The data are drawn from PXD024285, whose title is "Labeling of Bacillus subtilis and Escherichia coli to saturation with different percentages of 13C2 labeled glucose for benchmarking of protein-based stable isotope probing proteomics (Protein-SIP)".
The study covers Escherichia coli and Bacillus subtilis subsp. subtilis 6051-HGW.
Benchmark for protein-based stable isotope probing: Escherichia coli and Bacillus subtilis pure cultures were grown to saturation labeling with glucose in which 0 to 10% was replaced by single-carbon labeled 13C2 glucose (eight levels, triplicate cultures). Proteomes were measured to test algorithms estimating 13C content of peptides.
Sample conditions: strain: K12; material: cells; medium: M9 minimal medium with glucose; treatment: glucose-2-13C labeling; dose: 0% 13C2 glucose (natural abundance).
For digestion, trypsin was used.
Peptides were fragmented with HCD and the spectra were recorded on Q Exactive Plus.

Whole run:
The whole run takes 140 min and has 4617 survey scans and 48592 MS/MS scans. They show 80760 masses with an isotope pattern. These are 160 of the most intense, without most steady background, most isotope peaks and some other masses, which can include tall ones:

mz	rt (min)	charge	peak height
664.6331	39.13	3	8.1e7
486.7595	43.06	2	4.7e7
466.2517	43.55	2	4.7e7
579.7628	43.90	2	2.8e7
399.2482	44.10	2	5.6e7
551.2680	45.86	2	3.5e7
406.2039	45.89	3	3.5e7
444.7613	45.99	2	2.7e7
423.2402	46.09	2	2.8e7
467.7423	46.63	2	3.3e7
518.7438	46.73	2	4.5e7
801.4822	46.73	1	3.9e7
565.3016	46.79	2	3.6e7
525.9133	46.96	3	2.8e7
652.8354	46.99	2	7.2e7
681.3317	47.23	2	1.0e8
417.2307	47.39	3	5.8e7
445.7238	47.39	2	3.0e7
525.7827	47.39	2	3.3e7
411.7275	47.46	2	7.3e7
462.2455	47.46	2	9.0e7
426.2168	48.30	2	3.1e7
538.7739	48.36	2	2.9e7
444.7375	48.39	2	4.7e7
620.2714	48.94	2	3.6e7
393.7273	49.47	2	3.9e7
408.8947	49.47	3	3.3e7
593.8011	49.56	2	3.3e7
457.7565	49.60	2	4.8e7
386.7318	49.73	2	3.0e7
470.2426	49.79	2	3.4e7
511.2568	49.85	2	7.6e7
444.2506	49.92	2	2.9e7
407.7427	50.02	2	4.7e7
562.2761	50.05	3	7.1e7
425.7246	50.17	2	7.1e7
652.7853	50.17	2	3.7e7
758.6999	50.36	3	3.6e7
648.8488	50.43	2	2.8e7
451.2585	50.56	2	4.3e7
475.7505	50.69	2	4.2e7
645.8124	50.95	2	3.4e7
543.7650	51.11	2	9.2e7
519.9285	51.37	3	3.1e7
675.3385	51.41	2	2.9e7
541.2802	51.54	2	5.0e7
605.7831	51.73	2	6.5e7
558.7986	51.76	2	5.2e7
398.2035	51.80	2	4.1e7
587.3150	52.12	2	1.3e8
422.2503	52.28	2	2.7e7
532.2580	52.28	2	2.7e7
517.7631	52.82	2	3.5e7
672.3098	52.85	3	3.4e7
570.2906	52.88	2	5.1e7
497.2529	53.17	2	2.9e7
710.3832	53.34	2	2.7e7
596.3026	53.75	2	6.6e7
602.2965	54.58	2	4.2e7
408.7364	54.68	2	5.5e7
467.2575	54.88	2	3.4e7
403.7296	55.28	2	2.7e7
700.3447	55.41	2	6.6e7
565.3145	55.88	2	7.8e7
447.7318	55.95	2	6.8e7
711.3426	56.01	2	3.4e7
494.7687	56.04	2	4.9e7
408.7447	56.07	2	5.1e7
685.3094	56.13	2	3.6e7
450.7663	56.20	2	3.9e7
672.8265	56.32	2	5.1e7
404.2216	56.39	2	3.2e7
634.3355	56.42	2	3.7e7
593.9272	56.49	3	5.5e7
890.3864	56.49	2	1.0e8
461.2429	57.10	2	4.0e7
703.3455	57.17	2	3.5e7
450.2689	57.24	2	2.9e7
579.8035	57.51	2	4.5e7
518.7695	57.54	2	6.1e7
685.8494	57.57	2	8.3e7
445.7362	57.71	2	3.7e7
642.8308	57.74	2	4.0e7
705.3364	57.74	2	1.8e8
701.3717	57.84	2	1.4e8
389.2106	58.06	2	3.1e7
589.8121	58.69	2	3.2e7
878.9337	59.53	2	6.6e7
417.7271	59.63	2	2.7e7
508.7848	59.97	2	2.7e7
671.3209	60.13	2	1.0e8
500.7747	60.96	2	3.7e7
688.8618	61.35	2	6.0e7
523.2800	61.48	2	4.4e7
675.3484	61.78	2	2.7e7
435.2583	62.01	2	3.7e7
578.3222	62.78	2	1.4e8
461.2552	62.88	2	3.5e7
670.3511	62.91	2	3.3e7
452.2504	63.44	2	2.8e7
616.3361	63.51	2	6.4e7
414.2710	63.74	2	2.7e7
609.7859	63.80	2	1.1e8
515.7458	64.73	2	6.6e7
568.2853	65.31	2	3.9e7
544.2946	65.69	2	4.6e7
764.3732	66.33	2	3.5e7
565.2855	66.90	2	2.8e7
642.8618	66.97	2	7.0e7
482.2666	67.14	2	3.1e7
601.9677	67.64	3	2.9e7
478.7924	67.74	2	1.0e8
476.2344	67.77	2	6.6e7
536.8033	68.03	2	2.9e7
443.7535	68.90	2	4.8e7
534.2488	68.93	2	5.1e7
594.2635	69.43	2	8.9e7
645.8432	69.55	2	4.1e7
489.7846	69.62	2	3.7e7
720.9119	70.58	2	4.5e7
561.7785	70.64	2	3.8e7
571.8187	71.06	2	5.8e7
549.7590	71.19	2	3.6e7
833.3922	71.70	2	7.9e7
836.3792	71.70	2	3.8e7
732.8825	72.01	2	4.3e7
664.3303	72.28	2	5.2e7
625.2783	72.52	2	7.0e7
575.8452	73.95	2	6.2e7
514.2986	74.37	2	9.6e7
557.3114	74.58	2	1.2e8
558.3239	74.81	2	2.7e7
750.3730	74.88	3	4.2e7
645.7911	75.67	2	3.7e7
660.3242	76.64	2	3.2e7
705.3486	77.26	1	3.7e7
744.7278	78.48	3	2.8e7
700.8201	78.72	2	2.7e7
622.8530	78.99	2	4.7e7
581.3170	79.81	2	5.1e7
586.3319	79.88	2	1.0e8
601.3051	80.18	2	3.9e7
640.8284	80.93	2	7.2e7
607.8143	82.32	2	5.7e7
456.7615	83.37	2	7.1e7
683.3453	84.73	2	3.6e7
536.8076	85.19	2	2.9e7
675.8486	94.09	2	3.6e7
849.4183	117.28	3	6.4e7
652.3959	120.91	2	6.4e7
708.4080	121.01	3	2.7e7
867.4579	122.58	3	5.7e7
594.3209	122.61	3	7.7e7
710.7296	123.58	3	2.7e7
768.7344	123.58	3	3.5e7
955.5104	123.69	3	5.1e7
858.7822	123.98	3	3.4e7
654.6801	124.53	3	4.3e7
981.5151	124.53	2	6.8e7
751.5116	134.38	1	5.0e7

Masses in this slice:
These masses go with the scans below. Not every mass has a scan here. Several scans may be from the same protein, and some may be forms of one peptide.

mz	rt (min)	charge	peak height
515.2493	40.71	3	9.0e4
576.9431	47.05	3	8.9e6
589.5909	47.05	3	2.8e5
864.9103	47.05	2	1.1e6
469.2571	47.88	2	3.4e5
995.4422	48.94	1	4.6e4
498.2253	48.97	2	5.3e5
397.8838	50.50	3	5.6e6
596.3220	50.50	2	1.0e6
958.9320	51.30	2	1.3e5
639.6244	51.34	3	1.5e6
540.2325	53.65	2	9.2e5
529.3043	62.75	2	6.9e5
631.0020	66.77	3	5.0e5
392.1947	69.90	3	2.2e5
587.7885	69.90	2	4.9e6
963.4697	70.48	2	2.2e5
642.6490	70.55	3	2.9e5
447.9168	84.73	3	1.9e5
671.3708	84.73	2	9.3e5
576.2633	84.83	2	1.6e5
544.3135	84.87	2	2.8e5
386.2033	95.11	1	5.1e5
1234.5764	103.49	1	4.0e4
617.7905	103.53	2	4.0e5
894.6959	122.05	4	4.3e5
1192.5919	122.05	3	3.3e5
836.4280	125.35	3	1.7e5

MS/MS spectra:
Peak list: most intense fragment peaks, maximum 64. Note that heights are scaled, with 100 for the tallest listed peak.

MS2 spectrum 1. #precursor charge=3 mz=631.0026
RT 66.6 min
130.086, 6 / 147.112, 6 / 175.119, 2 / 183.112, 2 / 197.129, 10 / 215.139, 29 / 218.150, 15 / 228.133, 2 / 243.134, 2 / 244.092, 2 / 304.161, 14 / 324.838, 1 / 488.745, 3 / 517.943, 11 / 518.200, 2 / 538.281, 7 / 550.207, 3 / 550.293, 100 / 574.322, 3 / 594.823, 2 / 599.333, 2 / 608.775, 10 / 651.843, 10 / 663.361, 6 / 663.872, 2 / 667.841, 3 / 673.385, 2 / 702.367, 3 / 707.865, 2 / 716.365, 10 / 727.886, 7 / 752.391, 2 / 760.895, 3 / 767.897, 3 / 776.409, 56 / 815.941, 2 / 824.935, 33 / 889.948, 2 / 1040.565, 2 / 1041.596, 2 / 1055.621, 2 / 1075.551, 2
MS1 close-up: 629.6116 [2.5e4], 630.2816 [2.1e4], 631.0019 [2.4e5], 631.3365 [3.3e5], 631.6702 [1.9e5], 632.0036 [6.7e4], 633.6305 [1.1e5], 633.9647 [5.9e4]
Assignments: y1 at 147.112, y2 at 218.150, y5 at 574.322, y6 at 673.385, y11 at 1040.565, y13(2+) at 663.361, y14(2+) at 727.886, y15(2+) at 776.409, y15(3+) at 517.943, y16(2+) at 824.935, y16(3+) at 550.293, b2 at 243.134, y1-NH3 at 130.086, y15-NH3(2+) at 767.897, a2 at 215.139, internal-IN at 228.133, internal-NE at 244.092
Call: ELPPEERPAAGAVINEAK
ID confidence: 99%
Next best: none close

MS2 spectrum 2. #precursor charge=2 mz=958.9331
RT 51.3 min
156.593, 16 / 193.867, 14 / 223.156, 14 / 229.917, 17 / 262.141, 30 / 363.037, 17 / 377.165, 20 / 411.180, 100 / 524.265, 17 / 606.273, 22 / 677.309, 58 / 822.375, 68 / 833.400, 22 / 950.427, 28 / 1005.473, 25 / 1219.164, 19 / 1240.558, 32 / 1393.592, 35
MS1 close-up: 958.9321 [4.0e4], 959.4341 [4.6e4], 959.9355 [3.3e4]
Assignments: y2 at 262.141, y3 at 377.165, y5 at 606.273, y6 at 677.309, y8 at 833.400, y13 at 1393.592, y15(2+) at 822.375, b3 at 411.180, b4 at 524.265, b11 at 1240.558, parent-NH3(2+) at 950.427
Call: IC(+57.02)HLNNC(+57.02)ATGVATQDDK
ID confidence: 99%
Next best: none close

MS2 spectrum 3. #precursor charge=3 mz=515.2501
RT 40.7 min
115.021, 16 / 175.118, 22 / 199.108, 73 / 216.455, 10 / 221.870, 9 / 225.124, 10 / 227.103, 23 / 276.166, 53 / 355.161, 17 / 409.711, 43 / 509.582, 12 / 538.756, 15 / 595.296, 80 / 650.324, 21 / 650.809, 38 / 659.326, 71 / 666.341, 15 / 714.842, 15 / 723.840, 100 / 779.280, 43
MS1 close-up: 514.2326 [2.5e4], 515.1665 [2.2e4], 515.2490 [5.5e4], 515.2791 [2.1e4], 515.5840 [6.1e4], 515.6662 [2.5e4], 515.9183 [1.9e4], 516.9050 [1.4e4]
Assignments: y1 at 175.118, y2 at 276.166, y6(2+) at 409.711, y8(2+) at 538.756, y9(2+) at 595.296, y10(2+) at 659.326, y11(2+) at 723.840, b2 at 227.103, b3 at 355.161, y10-H2O(2+) at 650.324, y10-NH3(2+) at 650.809, y11-H2O(2+) at 714.842, a2 at 199.108, parent-NH3(3+) at 509.582
Call: PEQLEEQREETR
ID confidence: 99%
Next best: none close

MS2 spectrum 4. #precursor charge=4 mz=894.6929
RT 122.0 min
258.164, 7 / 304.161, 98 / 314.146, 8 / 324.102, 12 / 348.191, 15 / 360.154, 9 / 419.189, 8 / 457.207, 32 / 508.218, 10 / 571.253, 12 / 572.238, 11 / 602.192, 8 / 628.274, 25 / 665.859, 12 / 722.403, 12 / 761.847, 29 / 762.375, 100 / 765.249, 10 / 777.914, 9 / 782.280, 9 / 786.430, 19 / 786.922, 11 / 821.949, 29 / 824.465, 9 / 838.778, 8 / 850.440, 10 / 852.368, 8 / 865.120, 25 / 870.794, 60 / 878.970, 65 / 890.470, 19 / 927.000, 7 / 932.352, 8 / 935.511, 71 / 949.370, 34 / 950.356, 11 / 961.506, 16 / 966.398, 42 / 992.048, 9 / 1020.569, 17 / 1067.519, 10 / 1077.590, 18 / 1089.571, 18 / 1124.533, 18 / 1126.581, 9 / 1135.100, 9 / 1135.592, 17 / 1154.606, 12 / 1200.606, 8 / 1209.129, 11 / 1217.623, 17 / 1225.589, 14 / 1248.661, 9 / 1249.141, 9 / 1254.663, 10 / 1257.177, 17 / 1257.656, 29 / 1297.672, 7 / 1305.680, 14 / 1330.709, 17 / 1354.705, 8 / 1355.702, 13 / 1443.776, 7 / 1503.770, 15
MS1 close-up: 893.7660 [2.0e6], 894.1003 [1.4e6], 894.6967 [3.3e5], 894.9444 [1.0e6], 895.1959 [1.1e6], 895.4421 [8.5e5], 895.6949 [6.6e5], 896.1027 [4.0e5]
Assignments: y2 at 304.161, y3 at 419.189, y6 at 762.375, y7 at 890.470, y8 at 961.506, y9 at 1089.571, y10 at 1217.623, y11 at 1330.709, y11(2+) at 665.859, y12 at 1443.776, y12(2+) at 722.403, y13(2+) at 786.430, y14(2+) at 821.949, y15(2+) at 878.970, y16(2+) at 935.511, y17(2+) at 992.048, y18(2+) at 1020.569, y19(2+) at 1077.590, y20(2+) at 1135.100, y22(2+) at 1257.177, y23(2+) at 1305.680, y23(3+) at 870.794, b3 at 348.191, b4 at 508.218, b7 at 852.368, b8 at 966.398, y10-NH3 at 1200.606, y13-NH3(2+) at 777.914, y16-NH3(2+) at 927.000, y20-NH3(2+) at 1126.581, y22-NH3(2+) at 1248.661, b8-NH3 at 949.370, internal-NAQ at 314.146, internal-YC(+57.02) at 324.102, internal-PFD at 360.154, internal-PPFD at 457.207, internal-PPFDN at 571.253, internal-PPFDNG at 628.274, y20(2+) isotope at 1135.592
Call: ALYC(+57.02)TENNPPFDNGLLNAQLLQQAKPFVDER
ID confidence: 99%
Next best: none close

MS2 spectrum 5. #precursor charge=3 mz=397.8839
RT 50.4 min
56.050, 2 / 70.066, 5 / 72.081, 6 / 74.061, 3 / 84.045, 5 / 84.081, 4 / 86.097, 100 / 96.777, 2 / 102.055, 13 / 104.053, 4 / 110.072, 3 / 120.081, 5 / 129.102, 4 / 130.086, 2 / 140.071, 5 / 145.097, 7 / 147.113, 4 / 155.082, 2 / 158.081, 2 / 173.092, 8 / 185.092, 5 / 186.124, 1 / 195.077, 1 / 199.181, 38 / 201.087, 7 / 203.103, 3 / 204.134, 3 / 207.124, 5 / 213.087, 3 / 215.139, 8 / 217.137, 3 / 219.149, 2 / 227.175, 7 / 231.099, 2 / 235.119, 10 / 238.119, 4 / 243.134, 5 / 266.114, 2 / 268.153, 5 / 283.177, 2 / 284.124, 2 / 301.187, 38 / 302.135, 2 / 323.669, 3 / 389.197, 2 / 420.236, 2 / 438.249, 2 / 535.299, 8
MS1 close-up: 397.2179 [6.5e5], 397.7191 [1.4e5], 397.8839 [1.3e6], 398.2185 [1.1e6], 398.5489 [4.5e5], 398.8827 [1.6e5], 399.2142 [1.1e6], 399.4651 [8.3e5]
Assignments: y1 at 147.113, y1(2+) at 74.061, y2 at 204.134, y3 at 301.187, y4 at 438.249, y5 at 535.299, y5(2+) at 268.153, b2 at 227.175, y1-H2O at 129.102, y1-NH3 at 130.086, y2-H2O at 186.124, y3-H2O at 283.177, y4-H2O at 420.236, y6-H2O(2+) at 323.669, a2 at 199.181, internal-TA-CO at 145.097, internal-PG at 155.082, internal-TA at 173.092, internal-AE at 201.087, internal-ET-CO at 203.103, internal-PH-CO at 207.124, internal-ET-H2O at 213.087, internal-LE-CO at 215.139, internal-ET at 231.099, internal-PH at 235.119, internal-LE at 243.134, internal-ETA-H2O at 284.124, internal-ETA at 302.135, immonium P at 70.066, immonium E-H2O at 84.045, immonium K-NH3 at 84.081, immonium L/I at 86.097, immonium E at 102.055, immonium H at 110.072
Call: LLETAEPHPGK
ID confidence: 99%
Next best: none close

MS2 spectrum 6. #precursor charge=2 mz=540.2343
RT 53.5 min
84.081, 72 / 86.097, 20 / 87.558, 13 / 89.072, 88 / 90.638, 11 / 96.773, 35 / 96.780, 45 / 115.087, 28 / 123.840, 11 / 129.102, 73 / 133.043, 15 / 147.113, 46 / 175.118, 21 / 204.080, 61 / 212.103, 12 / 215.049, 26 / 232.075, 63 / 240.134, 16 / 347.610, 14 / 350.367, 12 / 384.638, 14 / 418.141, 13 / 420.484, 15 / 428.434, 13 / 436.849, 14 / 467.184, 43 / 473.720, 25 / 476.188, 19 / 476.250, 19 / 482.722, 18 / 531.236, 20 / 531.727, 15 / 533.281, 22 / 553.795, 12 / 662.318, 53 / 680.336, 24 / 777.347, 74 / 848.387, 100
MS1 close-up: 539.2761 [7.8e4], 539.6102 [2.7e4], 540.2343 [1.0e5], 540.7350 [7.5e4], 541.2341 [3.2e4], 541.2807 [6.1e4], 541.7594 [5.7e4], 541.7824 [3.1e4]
Assignments: y1 at 175.118, y4 at 533.281, y5 at 662.318, y6 at 777.347, y7 at 848.387, b2 at 232.075, b4 at 418.141, a2 at 204.080, parent-NH3(2+) at 531.727, immonium C(cam) at 133.043
Call: AC(+57.02)ADEWTAR
ID confidence: 99%
Next best: none close

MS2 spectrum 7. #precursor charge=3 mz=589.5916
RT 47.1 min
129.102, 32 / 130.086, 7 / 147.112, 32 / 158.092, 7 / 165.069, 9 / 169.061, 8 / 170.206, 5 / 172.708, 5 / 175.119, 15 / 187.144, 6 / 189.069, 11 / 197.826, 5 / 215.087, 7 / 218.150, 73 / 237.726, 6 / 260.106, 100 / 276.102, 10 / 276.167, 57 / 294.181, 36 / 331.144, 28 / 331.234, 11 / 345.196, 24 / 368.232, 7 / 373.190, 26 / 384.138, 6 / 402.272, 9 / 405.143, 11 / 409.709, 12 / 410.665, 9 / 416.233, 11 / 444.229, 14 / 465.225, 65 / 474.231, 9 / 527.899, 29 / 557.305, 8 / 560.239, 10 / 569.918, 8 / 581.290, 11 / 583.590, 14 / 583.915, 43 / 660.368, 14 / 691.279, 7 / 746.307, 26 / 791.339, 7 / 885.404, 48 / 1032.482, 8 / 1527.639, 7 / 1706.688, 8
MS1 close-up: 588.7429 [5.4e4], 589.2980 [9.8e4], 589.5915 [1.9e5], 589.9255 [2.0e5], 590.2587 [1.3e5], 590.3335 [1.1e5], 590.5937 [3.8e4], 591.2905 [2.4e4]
Assignments: y1 at 175.119, y2 at 276.167, y6(2+) at 409.709, y7(2+) at 474.231, y12(2+) at 791.339, y12(3+) at 527.899, b6 at 691.279, b12(2+) at 746.307, y7-H2O(2+) at 465.225, b2-NH3 at 169.061, a2 at 158.092, parent-H2O(3+) at 583.590, parent-NH3(3+) at 583.915
Call: ANPEQLEEQREETR, carrying a calcium ion in place of two protons (+37.947 Da) at an undetermined site
ID confidence: 40%
Next best: none of these, probability 60%

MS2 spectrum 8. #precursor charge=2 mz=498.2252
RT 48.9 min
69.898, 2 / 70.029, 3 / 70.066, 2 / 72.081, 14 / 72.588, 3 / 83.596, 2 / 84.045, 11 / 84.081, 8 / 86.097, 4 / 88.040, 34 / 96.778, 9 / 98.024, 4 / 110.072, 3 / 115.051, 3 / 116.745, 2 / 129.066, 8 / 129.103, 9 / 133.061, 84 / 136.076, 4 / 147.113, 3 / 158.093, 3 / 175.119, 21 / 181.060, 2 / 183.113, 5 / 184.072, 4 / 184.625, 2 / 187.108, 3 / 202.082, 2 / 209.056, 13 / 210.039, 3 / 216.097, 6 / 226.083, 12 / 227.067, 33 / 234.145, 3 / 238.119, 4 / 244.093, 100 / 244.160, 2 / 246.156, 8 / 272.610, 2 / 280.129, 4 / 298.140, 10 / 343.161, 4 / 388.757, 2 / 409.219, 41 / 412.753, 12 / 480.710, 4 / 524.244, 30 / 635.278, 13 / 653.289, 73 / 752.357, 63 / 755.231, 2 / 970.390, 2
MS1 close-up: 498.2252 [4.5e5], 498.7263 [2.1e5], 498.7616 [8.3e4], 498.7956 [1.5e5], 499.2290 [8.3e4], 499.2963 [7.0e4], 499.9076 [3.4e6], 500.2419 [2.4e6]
Assignments: y1 at 175.119, y2 at 246.156, y3 at 409.219, y4 at 524.244, y5 at 653.289, y6 at 752.357, b2 at 244.093, b3 at 343.161, y1-NH3 at 158.093, y5-H2O at 635.278, b2-H2O at 226.083, b2-NH3 at 227.067, a1 at 88.040, a2 at 216.097, immonium V at 72.081, immonium E-H2O at 84.045, immonium Y at 136.076
Call: DQVEDYAR
ID confidence: 99%
Next best: none close

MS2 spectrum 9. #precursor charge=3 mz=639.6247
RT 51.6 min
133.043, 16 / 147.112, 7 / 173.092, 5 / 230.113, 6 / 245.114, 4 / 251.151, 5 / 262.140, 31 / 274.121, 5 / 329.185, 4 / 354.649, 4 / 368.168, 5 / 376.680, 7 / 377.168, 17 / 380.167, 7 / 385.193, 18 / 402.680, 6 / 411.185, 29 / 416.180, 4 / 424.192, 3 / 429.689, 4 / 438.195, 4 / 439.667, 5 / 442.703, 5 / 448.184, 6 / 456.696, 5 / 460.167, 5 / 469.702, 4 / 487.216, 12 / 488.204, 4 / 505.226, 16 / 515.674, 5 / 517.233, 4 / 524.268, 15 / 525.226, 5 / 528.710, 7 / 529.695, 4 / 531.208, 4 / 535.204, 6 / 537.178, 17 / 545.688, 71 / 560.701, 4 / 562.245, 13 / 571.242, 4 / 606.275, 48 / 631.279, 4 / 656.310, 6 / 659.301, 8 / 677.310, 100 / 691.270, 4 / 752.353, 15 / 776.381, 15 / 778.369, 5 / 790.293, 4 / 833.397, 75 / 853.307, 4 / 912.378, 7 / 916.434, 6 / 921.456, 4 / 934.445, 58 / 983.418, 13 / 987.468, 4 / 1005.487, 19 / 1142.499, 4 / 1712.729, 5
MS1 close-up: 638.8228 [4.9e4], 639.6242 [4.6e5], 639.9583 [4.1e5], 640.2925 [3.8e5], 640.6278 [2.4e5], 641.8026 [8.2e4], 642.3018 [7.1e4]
The same neutral mass as scan 2, at another charge and at about the same time. The peaks in common include scan 2's b3, b4, y2, y3, y5, y6 and y8.
Assignments: y1 at 147.112, y2 at 262.140, y3 at 377.168, y4 at 505.226, y5 at 606.275, y6 at 677.310, y7 at 776.381, y8 at 833.397, y9 at 934.445, y10 at 1005.487, b2 at 274.121, b3 at 411.185, b4 at 524.268, b6 at 752.353, b6(2+) at 376.680, b7 at 912.378, b7(2+) at 456.696, b8 at 983.418, b10(2+) at 571.242, b12(2+) at 656.310, y2-NH3 at 245.114, y4-H2O at 487.216, y4-NH3 at 488.204, y6-H2O at 659.301, y9-H2O at 916.434, y10-H2O at 987.468, y12-H2O(2+) at 631.279, b6-NH3(2+) at 368.168, b7-NH3(2+) at 448.184, b10-H2O(2+) at 562.245, internal-AT at 173.092, internal-TQ at 230.113, internal-HL at 251.151, internal-ATGV at 329.185, internal-ATQD at 416.180, internal-TQDD at 460.167, internal-C(+57.02)HLN at 525.226, immonium C(cam) at 133.043
Call: IC(+57.02)HLNNC(+57.02)ATGVATQDDK
ID confidence: 99%
Next best: none close

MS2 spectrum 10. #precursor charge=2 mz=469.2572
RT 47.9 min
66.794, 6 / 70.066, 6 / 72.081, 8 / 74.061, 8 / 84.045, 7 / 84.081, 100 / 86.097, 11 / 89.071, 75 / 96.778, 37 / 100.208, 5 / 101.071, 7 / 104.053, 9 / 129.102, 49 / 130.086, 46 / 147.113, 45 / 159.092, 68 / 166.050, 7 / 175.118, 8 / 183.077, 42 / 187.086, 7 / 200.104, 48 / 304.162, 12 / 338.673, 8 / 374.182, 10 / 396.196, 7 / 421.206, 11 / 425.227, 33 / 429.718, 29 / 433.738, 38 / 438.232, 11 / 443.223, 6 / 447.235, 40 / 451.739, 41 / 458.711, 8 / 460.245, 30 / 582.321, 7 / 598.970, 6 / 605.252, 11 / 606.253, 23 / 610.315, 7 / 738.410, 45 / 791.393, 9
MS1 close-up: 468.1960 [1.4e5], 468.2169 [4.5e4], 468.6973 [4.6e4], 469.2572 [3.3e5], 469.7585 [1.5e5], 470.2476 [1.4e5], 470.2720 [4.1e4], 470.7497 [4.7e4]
Assignments: none made
Call: unidentified

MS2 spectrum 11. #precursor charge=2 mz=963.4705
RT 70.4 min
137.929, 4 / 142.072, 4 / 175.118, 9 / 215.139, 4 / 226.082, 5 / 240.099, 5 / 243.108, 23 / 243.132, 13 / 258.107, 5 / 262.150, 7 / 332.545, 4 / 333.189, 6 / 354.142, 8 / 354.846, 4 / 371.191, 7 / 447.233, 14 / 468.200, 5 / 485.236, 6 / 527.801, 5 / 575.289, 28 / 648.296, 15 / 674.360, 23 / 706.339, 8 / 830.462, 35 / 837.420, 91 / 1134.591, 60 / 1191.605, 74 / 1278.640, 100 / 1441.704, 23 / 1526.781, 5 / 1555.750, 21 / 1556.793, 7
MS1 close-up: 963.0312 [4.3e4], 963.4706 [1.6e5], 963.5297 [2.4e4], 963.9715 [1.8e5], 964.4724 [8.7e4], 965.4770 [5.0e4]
Assignments: y1 at 175.118, y2 at 262.150, y3 at 333.189, y4 at 447.233, y5 at 575.289, y6 at 674.360, y7 at 837.420, y10 at 1134.591, y11 at 1191.605, y12 at 1278.640, y13 at 1441.704, y14 at 1555.750, b2 at 243.132, b3 at 371.191, b4 at 485.236, b5 at 648.296, a2 at 215.139, internal-EQ-H2O at 240.099, internal-QN at 243.108, internal-EQ at 258.107
Call: IEQNYSGPTVYVQNASR
ID confidence: 99%
Next best: none close

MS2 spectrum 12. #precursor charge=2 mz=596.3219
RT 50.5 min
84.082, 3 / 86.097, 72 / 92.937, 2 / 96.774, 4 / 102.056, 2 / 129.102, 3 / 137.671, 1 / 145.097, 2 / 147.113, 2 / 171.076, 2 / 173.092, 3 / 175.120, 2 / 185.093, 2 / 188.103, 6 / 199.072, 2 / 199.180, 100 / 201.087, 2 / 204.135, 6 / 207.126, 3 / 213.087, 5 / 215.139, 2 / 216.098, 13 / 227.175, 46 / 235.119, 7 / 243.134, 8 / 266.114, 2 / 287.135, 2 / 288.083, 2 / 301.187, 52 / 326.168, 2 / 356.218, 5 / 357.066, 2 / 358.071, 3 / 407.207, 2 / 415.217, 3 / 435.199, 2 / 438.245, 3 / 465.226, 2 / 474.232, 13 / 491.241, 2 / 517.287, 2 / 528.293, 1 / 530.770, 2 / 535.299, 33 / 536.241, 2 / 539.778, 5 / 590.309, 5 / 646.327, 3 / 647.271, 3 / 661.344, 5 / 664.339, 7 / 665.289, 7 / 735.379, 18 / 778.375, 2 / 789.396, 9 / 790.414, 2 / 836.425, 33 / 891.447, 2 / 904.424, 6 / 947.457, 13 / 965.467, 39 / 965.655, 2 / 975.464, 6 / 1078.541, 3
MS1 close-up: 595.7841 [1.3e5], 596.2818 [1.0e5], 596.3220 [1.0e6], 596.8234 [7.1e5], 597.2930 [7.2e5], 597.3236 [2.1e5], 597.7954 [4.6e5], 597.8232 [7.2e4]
The same neutral mass as scan 5, in a different charge state and at about the same time. Recurring here: that scan's b2, y1, y2, y3, y4 and y5.
Assignments: y1 at 147.113, y2 at 204.135, y3 at 301.187, y4 at 438.245, y5 at 535.299, y6 at 664.339, y7 at 735.379, y8 at 836.425, y9 at 965.467, y10 at 1078.541, y10(2+) at 539.778, b2 at 227.175, b3 at 356.218, b8 at 891.447, y1-H2O at 129.102, y6-H2O at 646.327, y9-H2O at 947.457, y9-H2O(2+) at 474.232, y10-H2O(2+) at 530.770, a2 at 199.180, internal-TA-CO at 145.097, internal-TA at 173.092, internal-AE at 201.087, internal-PH-CO at 207.126, internal-LE-CO at 215.139, internal-PH at 235.119, internal-LE at 243.134, internal-LETA at 415.217, internal-AEPH at 435.199, immonium K-NH3 at 84.082, immonium L/I at 86.097, immonium E at 102.056
Call: LLETAEPHPGK
ID confidence: 99%
Next best: none close

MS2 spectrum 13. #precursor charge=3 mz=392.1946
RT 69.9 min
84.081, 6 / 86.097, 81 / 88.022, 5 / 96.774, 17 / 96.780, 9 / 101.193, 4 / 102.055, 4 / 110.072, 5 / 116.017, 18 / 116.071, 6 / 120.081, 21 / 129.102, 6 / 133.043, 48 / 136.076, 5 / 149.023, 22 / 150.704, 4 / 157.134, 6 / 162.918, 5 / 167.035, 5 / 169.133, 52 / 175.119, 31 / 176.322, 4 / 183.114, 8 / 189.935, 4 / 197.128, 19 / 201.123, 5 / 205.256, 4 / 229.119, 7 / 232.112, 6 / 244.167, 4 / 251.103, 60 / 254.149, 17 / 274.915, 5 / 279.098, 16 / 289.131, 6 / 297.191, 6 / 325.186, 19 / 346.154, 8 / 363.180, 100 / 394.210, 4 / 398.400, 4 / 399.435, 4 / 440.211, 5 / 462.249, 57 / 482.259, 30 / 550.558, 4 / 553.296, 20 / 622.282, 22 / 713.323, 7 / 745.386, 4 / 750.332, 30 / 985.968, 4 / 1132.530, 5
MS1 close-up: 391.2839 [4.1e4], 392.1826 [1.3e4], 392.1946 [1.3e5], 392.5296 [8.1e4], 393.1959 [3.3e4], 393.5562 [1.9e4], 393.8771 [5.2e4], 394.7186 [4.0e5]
Assignments: y1 at 175.119, y3 at 363.180, y4 at 462.249, y5 at 622.282, y7 at 750.332, b2 at 229.119, b5 at 482.259, b6 at 553.296, b7 at 713.323, y2-NH3 at 289.131, y3-NH3 at 346.154, a2 at 201.123, internal-PV-CO at 169.133, internal-PV at 197.128, internal-PVG at 254.149, internal-PVGA at 325.186, immonium L/I at 86.097, immonium C(cam) at 133.043
Call: IDPVGAC(+57.02)VGMR
ID confidence: 99%
Next best: none close

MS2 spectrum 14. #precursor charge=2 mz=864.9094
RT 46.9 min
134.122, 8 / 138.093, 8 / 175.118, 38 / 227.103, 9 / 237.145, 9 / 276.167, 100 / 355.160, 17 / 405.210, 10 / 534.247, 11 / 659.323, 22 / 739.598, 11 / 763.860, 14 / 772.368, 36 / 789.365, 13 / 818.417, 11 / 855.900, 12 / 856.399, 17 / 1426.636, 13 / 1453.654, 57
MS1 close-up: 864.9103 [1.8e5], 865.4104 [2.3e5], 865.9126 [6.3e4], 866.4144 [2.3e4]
Against scan 3, this peptide measures about 185.08 Da heavier. Shared peaks include scan 3's y1, y2 and y10(2+).
Assignments: y1 at 175.118, y2 at 276.167, y3 at 405.210, y4 at 534.247, y6 at 818.417, y10(2+) at 659.323, y12(2+) at 772.368, b12 at 1453.654, y12-NH3(2+) at 763.860, parent-H2O(2+) at 855.900, parent-NH3(2+) at 856.399, internal-PE at 227.103, internal-PEQ at 355.160
Call: ANPEQLEEQREETR
ID confidence: 99%
Next best: none close

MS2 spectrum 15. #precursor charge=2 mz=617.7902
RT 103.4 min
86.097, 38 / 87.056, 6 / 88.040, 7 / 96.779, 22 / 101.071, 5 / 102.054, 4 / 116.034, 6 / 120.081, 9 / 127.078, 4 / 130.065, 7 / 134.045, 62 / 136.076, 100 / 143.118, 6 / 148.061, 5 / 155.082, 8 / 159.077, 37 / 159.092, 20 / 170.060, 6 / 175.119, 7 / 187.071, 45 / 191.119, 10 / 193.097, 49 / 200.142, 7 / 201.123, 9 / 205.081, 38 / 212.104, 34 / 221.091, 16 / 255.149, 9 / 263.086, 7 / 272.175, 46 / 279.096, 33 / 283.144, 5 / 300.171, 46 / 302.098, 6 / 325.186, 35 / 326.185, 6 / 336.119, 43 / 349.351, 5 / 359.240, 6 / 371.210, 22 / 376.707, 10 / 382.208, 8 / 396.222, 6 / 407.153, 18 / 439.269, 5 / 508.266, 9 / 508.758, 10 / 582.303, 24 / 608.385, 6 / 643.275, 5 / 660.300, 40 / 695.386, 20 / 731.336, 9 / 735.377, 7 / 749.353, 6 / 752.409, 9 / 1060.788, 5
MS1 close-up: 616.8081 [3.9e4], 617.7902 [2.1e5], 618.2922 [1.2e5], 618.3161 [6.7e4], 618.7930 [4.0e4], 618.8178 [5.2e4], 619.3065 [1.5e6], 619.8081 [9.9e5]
Assignments: y1 at 134.045, y2 at 205.081, b2 at 300.171, b3 at 371.210, b5 at 582.303, b6 at 695.386, b7 at 752.409, y1-H2O at 116.034, y2-H2O at 187.071, y3-H2O at 302.098, b7-NH3 at 735.377, a2 at 272.175, internal-GY-CO at 193.097, internal-PN at 212.104, internal-GY at 221.091, internal-YD at 279.096, internal-PNL at 325.186, internal-GYD at 336.119, internal-PNLG at 382.208, internal-LAPN at 396.222, internal-GYDA at 407.153, internal-PNLGYD at 660.300, immonium L/I at 86.097, immonium N at 87.056, immonium D at 88.040, immonium Y at 136.076, immonium W at 159.092
Call: WLAPNLGYDAD
ID confidence: 99%
Next best: none close

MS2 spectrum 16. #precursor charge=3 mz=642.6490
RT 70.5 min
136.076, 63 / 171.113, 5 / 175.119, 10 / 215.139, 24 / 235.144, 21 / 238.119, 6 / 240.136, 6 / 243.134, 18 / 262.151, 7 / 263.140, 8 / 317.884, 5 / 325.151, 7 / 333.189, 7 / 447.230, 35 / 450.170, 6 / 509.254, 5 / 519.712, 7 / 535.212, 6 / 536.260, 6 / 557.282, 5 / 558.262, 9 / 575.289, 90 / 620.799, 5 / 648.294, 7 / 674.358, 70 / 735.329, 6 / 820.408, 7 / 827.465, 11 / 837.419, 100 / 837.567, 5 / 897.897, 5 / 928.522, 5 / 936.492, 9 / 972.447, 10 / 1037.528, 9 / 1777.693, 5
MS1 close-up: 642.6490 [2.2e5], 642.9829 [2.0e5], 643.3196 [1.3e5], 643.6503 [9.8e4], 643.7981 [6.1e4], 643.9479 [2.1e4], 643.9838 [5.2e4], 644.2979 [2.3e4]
Same neutral mass as scan 11, at another charge and at about the same time. Shared peaks include scan 11's b5, y1, y2, y3, y4, y5, y6 and y7.
Assignments: y1 at 175.119, y2 at 262.151, y3 at 333.189, y4 at 447.230, y5 at 575.289, y6 at 674.358, y7 at 837.419, y8 at 936.492, y9 at 1037.528, b2 at 243.134, b5 at 648.294, b6 at 735.329, y5-H2O at 557.282, y5-NH3 at 558.262, b9-H2O at 972.447, a2 at 215.139, internal-VY-CO at 235.144, internal-VY at 263.140, internal-EQNY at 535.212, immonium Y at 136.076
Call: IEQNYSGPTVYVQNASR
ID confidence: 99%
Next best: none close

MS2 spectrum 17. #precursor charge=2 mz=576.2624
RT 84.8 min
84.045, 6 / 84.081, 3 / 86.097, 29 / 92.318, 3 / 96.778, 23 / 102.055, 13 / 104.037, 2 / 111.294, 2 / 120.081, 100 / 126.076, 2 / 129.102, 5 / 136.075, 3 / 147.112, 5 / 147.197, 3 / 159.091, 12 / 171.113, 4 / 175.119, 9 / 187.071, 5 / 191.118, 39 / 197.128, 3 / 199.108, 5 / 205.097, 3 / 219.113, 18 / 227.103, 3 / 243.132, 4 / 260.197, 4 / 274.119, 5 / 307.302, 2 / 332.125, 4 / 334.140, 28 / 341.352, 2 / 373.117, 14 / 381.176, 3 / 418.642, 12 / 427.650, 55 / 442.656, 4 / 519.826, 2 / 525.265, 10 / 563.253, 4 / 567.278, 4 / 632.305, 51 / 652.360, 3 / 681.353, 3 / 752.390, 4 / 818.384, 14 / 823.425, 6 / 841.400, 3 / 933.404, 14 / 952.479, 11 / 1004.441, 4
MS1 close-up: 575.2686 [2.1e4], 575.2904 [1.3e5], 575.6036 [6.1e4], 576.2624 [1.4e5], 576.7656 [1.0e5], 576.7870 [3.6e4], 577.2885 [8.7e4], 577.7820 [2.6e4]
Assignments: y1 at 147.112, y2 at 260.197, y5 at 632.305, y6 at 818.384, y7 at 933.404, y8 at 1004.441, b2 at 219.113, b3 at 334.140, y1-H2O at 129.102, a2 at 191.118, internal-AD at 187.071, internal-PC(+57.02)D at 373.117, immonium K-NH3 at 84.081, immonium L/I at 86.097, immonium F at 120.081, immonium W at 159.091
Call: FADWPC(+57.02)DLK
ID confidence: 99%
Next best: none close

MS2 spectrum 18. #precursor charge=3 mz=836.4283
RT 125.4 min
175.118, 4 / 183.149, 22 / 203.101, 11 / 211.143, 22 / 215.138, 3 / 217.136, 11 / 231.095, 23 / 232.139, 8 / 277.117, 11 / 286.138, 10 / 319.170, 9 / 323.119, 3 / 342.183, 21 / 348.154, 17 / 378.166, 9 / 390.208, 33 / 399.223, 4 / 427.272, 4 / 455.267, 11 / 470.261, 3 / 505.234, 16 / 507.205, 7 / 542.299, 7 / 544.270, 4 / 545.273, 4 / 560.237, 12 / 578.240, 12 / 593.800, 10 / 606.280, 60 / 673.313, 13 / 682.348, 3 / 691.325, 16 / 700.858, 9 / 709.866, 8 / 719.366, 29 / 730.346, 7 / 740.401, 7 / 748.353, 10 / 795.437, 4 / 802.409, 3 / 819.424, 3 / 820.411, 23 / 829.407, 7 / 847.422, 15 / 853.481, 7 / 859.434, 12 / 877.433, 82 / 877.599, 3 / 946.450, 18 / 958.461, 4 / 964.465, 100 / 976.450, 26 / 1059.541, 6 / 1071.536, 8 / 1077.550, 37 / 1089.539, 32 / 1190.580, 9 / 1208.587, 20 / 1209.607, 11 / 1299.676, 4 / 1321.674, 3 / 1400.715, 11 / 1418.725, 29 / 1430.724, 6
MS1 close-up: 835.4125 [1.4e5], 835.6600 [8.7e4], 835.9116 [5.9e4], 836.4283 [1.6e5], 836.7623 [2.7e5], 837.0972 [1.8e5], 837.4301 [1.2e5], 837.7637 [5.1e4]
Assignments: y1 at 175.118, y2 at 232.139, y3 at 319.170, y4 at 390.208, y5 at 505.234, y6 at 606.280, y7 at 719.366, y8 at 820.411, y9 at 877.433, y10 at 964.465, y11 at 1077.550, y12 at 1208.587, y13 at 1321.674, y14 at 1418.725, y14(2+) at 709.866, b2 at 231.095, b3 at 378.166, b4 at 507.205, b5 at 578.240, b6 at 691.325, b7 at 748.353, b8 at 847.422, b9 at 976.450, b10 at 1089.539, b12 at 1299.676, b13 at 1430.724, y8-H2O at 802.409, y10-H2O at 946.450, y11-H2O at 1059.541, y12-H2O at 1190.580, y14-H2O at 1400.715, y14-H2O(2+) at 700.858, b5-H2O at 560.237, b6-H2O at 673.313, b8-H2O at 829.407, b10-H2O at 1071.536, a2 at 203.101, a8 at 819.424, internal-LP-CO at 183.149, internal-LP at 211.143, internal-TI at 215.138, internal-EF at 277.117, internal-GVE at 286.138, internal-PIM at 342.183, internal-FEA at 348.154, internal-LGVE at 399.223, internal-LPIM at 455.267, internal-PIMIS at 542.299
Call: TEFEALGVELPIMISGTITDASGR
ID confidence: 99%
Next best: none close

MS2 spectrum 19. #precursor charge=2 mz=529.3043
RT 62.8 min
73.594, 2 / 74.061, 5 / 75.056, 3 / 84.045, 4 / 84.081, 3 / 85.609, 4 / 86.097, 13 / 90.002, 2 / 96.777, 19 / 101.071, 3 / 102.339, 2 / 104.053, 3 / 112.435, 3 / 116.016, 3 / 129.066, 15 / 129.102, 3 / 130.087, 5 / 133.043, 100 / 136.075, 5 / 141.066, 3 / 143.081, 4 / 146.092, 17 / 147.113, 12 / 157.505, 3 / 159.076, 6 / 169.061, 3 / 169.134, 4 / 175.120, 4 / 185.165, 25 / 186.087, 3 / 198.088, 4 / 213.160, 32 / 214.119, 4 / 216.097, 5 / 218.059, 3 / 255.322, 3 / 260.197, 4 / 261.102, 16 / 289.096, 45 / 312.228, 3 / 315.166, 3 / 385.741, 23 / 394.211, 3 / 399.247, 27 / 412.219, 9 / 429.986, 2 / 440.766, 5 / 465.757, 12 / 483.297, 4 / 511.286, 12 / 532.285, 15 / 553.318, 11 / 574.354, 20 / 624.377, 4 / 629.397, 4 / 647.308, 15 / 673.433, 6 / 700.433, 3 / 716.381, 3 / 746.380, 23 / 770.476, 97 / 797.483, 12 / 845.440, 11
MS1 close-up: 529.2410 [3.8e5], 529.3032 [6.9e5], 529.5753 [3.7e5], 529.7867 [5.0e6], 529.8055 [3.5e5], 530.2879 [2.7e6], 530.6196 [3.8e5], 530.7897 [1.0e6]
Assignments: y1 at 175.120, y6 at 532.285, y7 at 647.308, y8 at 746.380, y9 at 845.440, b2 at 213.160, b3 at 312.228, a2 at 185.165, immonium L/I at 86.097
Call: VLVVDGGGSVR
ID confidence: 99%
Next best: none close

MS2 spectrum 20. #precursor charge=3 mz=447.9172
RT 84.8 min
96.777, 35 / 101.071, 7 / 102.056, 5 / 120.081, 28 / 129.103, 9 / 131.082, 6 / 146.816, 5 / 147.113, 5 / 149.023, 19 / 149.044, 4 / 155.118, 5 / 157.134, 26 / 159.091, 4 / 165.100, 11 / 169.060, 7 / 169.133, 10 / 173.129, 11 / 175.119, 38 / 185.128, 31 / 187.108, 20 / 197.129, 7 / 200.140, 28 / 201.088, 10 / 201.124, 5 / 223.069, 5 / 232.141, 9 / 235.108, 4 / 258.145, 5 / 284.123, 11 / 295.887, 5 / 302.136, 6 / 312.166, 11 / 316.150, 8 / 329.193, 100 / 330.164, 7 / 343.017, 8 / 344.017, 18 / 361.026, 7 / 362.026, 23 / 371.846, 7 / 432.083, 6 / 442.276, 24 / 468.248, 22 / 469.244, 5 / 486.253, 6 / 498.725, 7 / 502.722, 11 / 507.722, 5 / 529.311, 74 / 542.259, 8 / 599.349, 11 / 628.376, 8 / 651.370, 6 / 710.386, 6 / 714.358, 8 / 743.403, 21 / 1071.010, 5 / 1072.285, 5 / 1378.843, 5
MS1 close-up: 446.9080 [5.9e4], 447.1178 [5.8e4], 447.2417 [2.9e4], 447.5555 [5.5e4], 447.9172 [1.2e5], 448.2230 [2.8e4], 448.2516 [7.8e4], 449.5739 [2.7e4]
Assignments: y1 at 175.119, y2 at 232.141, y3 at 329.193, y3(2+) at 165.100, y4 at 442.276, y5 at 529.311, y6 at 628.376, y7 at 743.403, b2 at 185.128, b5 at 486.253, b7 at 714.358, y3-NH3 at 312.166, b5-H2O at 468.248, a2 at 157.134, internal-SL-CO at 173.129, internal-VS at 187.108, internal-AE at 201.088, internal-SL at 201.124, internal-AET-H2O at 284.123, internal-AET at 302.136, internal-TID at 330.164, immonium E at 102.056
Call: LAAETIDVSLPGR
ID confidence: 99%
Next best: none close

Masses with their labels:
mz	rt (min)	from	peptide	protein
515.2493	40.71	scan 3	PEQLEEQREETR	rraB
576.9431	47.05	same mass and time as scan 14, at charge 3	ANPEQLEEQREETR	rraB
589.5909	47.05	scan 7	ANPEQLEEQREETR with a calcium ion in place of two protons (+37.947 Da); the site is not settled (only a guess)	rraB, if the peptide is right
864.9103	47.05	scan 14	ANPEQLEEQREETR	rraB
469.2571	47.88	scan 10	unassigned	-
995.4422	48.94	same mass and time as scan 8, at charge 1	DQVEDYAR	metH
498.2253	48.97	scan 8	DQVEDYAR	metH
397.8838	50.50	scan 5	LLETAEPHPGK	gltB
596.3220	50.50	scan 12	LLETAEPHPGK	gltB
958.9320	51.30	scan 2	IC(+57.02)HLNNC(+57.02)ATGVATQDDK	gltB
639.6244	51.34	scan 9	IC(+57.02)HLNNC(+57.02)ATGVATQDDK	gltB
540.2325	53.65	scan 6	AC(+57.02)ADEWTAR	metH
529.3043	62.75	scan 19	VLVVDGGGSVR	rraA
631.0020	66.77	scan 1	ELPPEERPAAGAVINEAK	pheS
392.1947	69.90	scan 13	IDPVGAC(+57.02)VGMR	nusA
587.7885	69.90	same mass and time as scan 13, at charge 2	IDPVGAC(+57.02)VGMR	nusA
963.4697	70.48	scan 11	IEQNYSGPTVYVQNASR	metH
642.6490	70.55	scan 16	IEQNYSGPTVYVQNASR	metH
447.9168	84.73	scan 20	LAAETIDVSLPGR	pheS
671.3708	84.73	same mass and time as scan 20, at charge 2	LAAETIDVSLPGR	pheS
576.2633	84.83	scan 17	FADWPC(+57.02)DLK	metH
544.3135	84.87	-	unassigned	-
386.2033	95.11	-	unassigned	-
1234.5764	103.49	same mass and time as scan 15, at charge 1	WLAPNLGYDAD	metH
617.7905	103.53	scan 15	WLAPNLGYDAD	metH
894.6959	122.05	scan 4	ALYC(+57.02)TENNPPFDNGLLNAQLLQQAKPFVDER	gltB
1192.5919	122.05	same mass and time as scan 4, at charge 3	ALYC(+57.02)TENNPPFDNGLLNAQLLQQAKPFVDER	gltB
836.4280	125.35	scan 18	TEFEALGVELPIMISGTITDASGR	metH

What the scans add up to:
- Scans 1 and 20: 2 peptides of Phenylalanine--tRNA ligase alpha subunit (pheS, P08312). These scans cover residues 47-64 and 87-99 of its 327 residues.
- Scans 2, 4, 5, 9 and 12: 3 peptides of Glutamate synthase [NADPH] large chain (gltB, P09831). These scans cover residues 1107-1123 and 1187-1228 of its 1486 residues.
- Scans 3 and 14: 2 peptides of Regulator of ribonuclease activity B (rraB, P0AF91). These scans cover residues 2-15 of its 138 residues. Scan 7 may belong here too.
- Scans 6, 8, 11, 15, 16, 17 and 18: 6 peptides of Methionine synthase (metH, P13009). These scans cover residues 42-50, 113-121, 198-221, 846-862, 1198-1205 and 1217-1227 of its 1227 residues.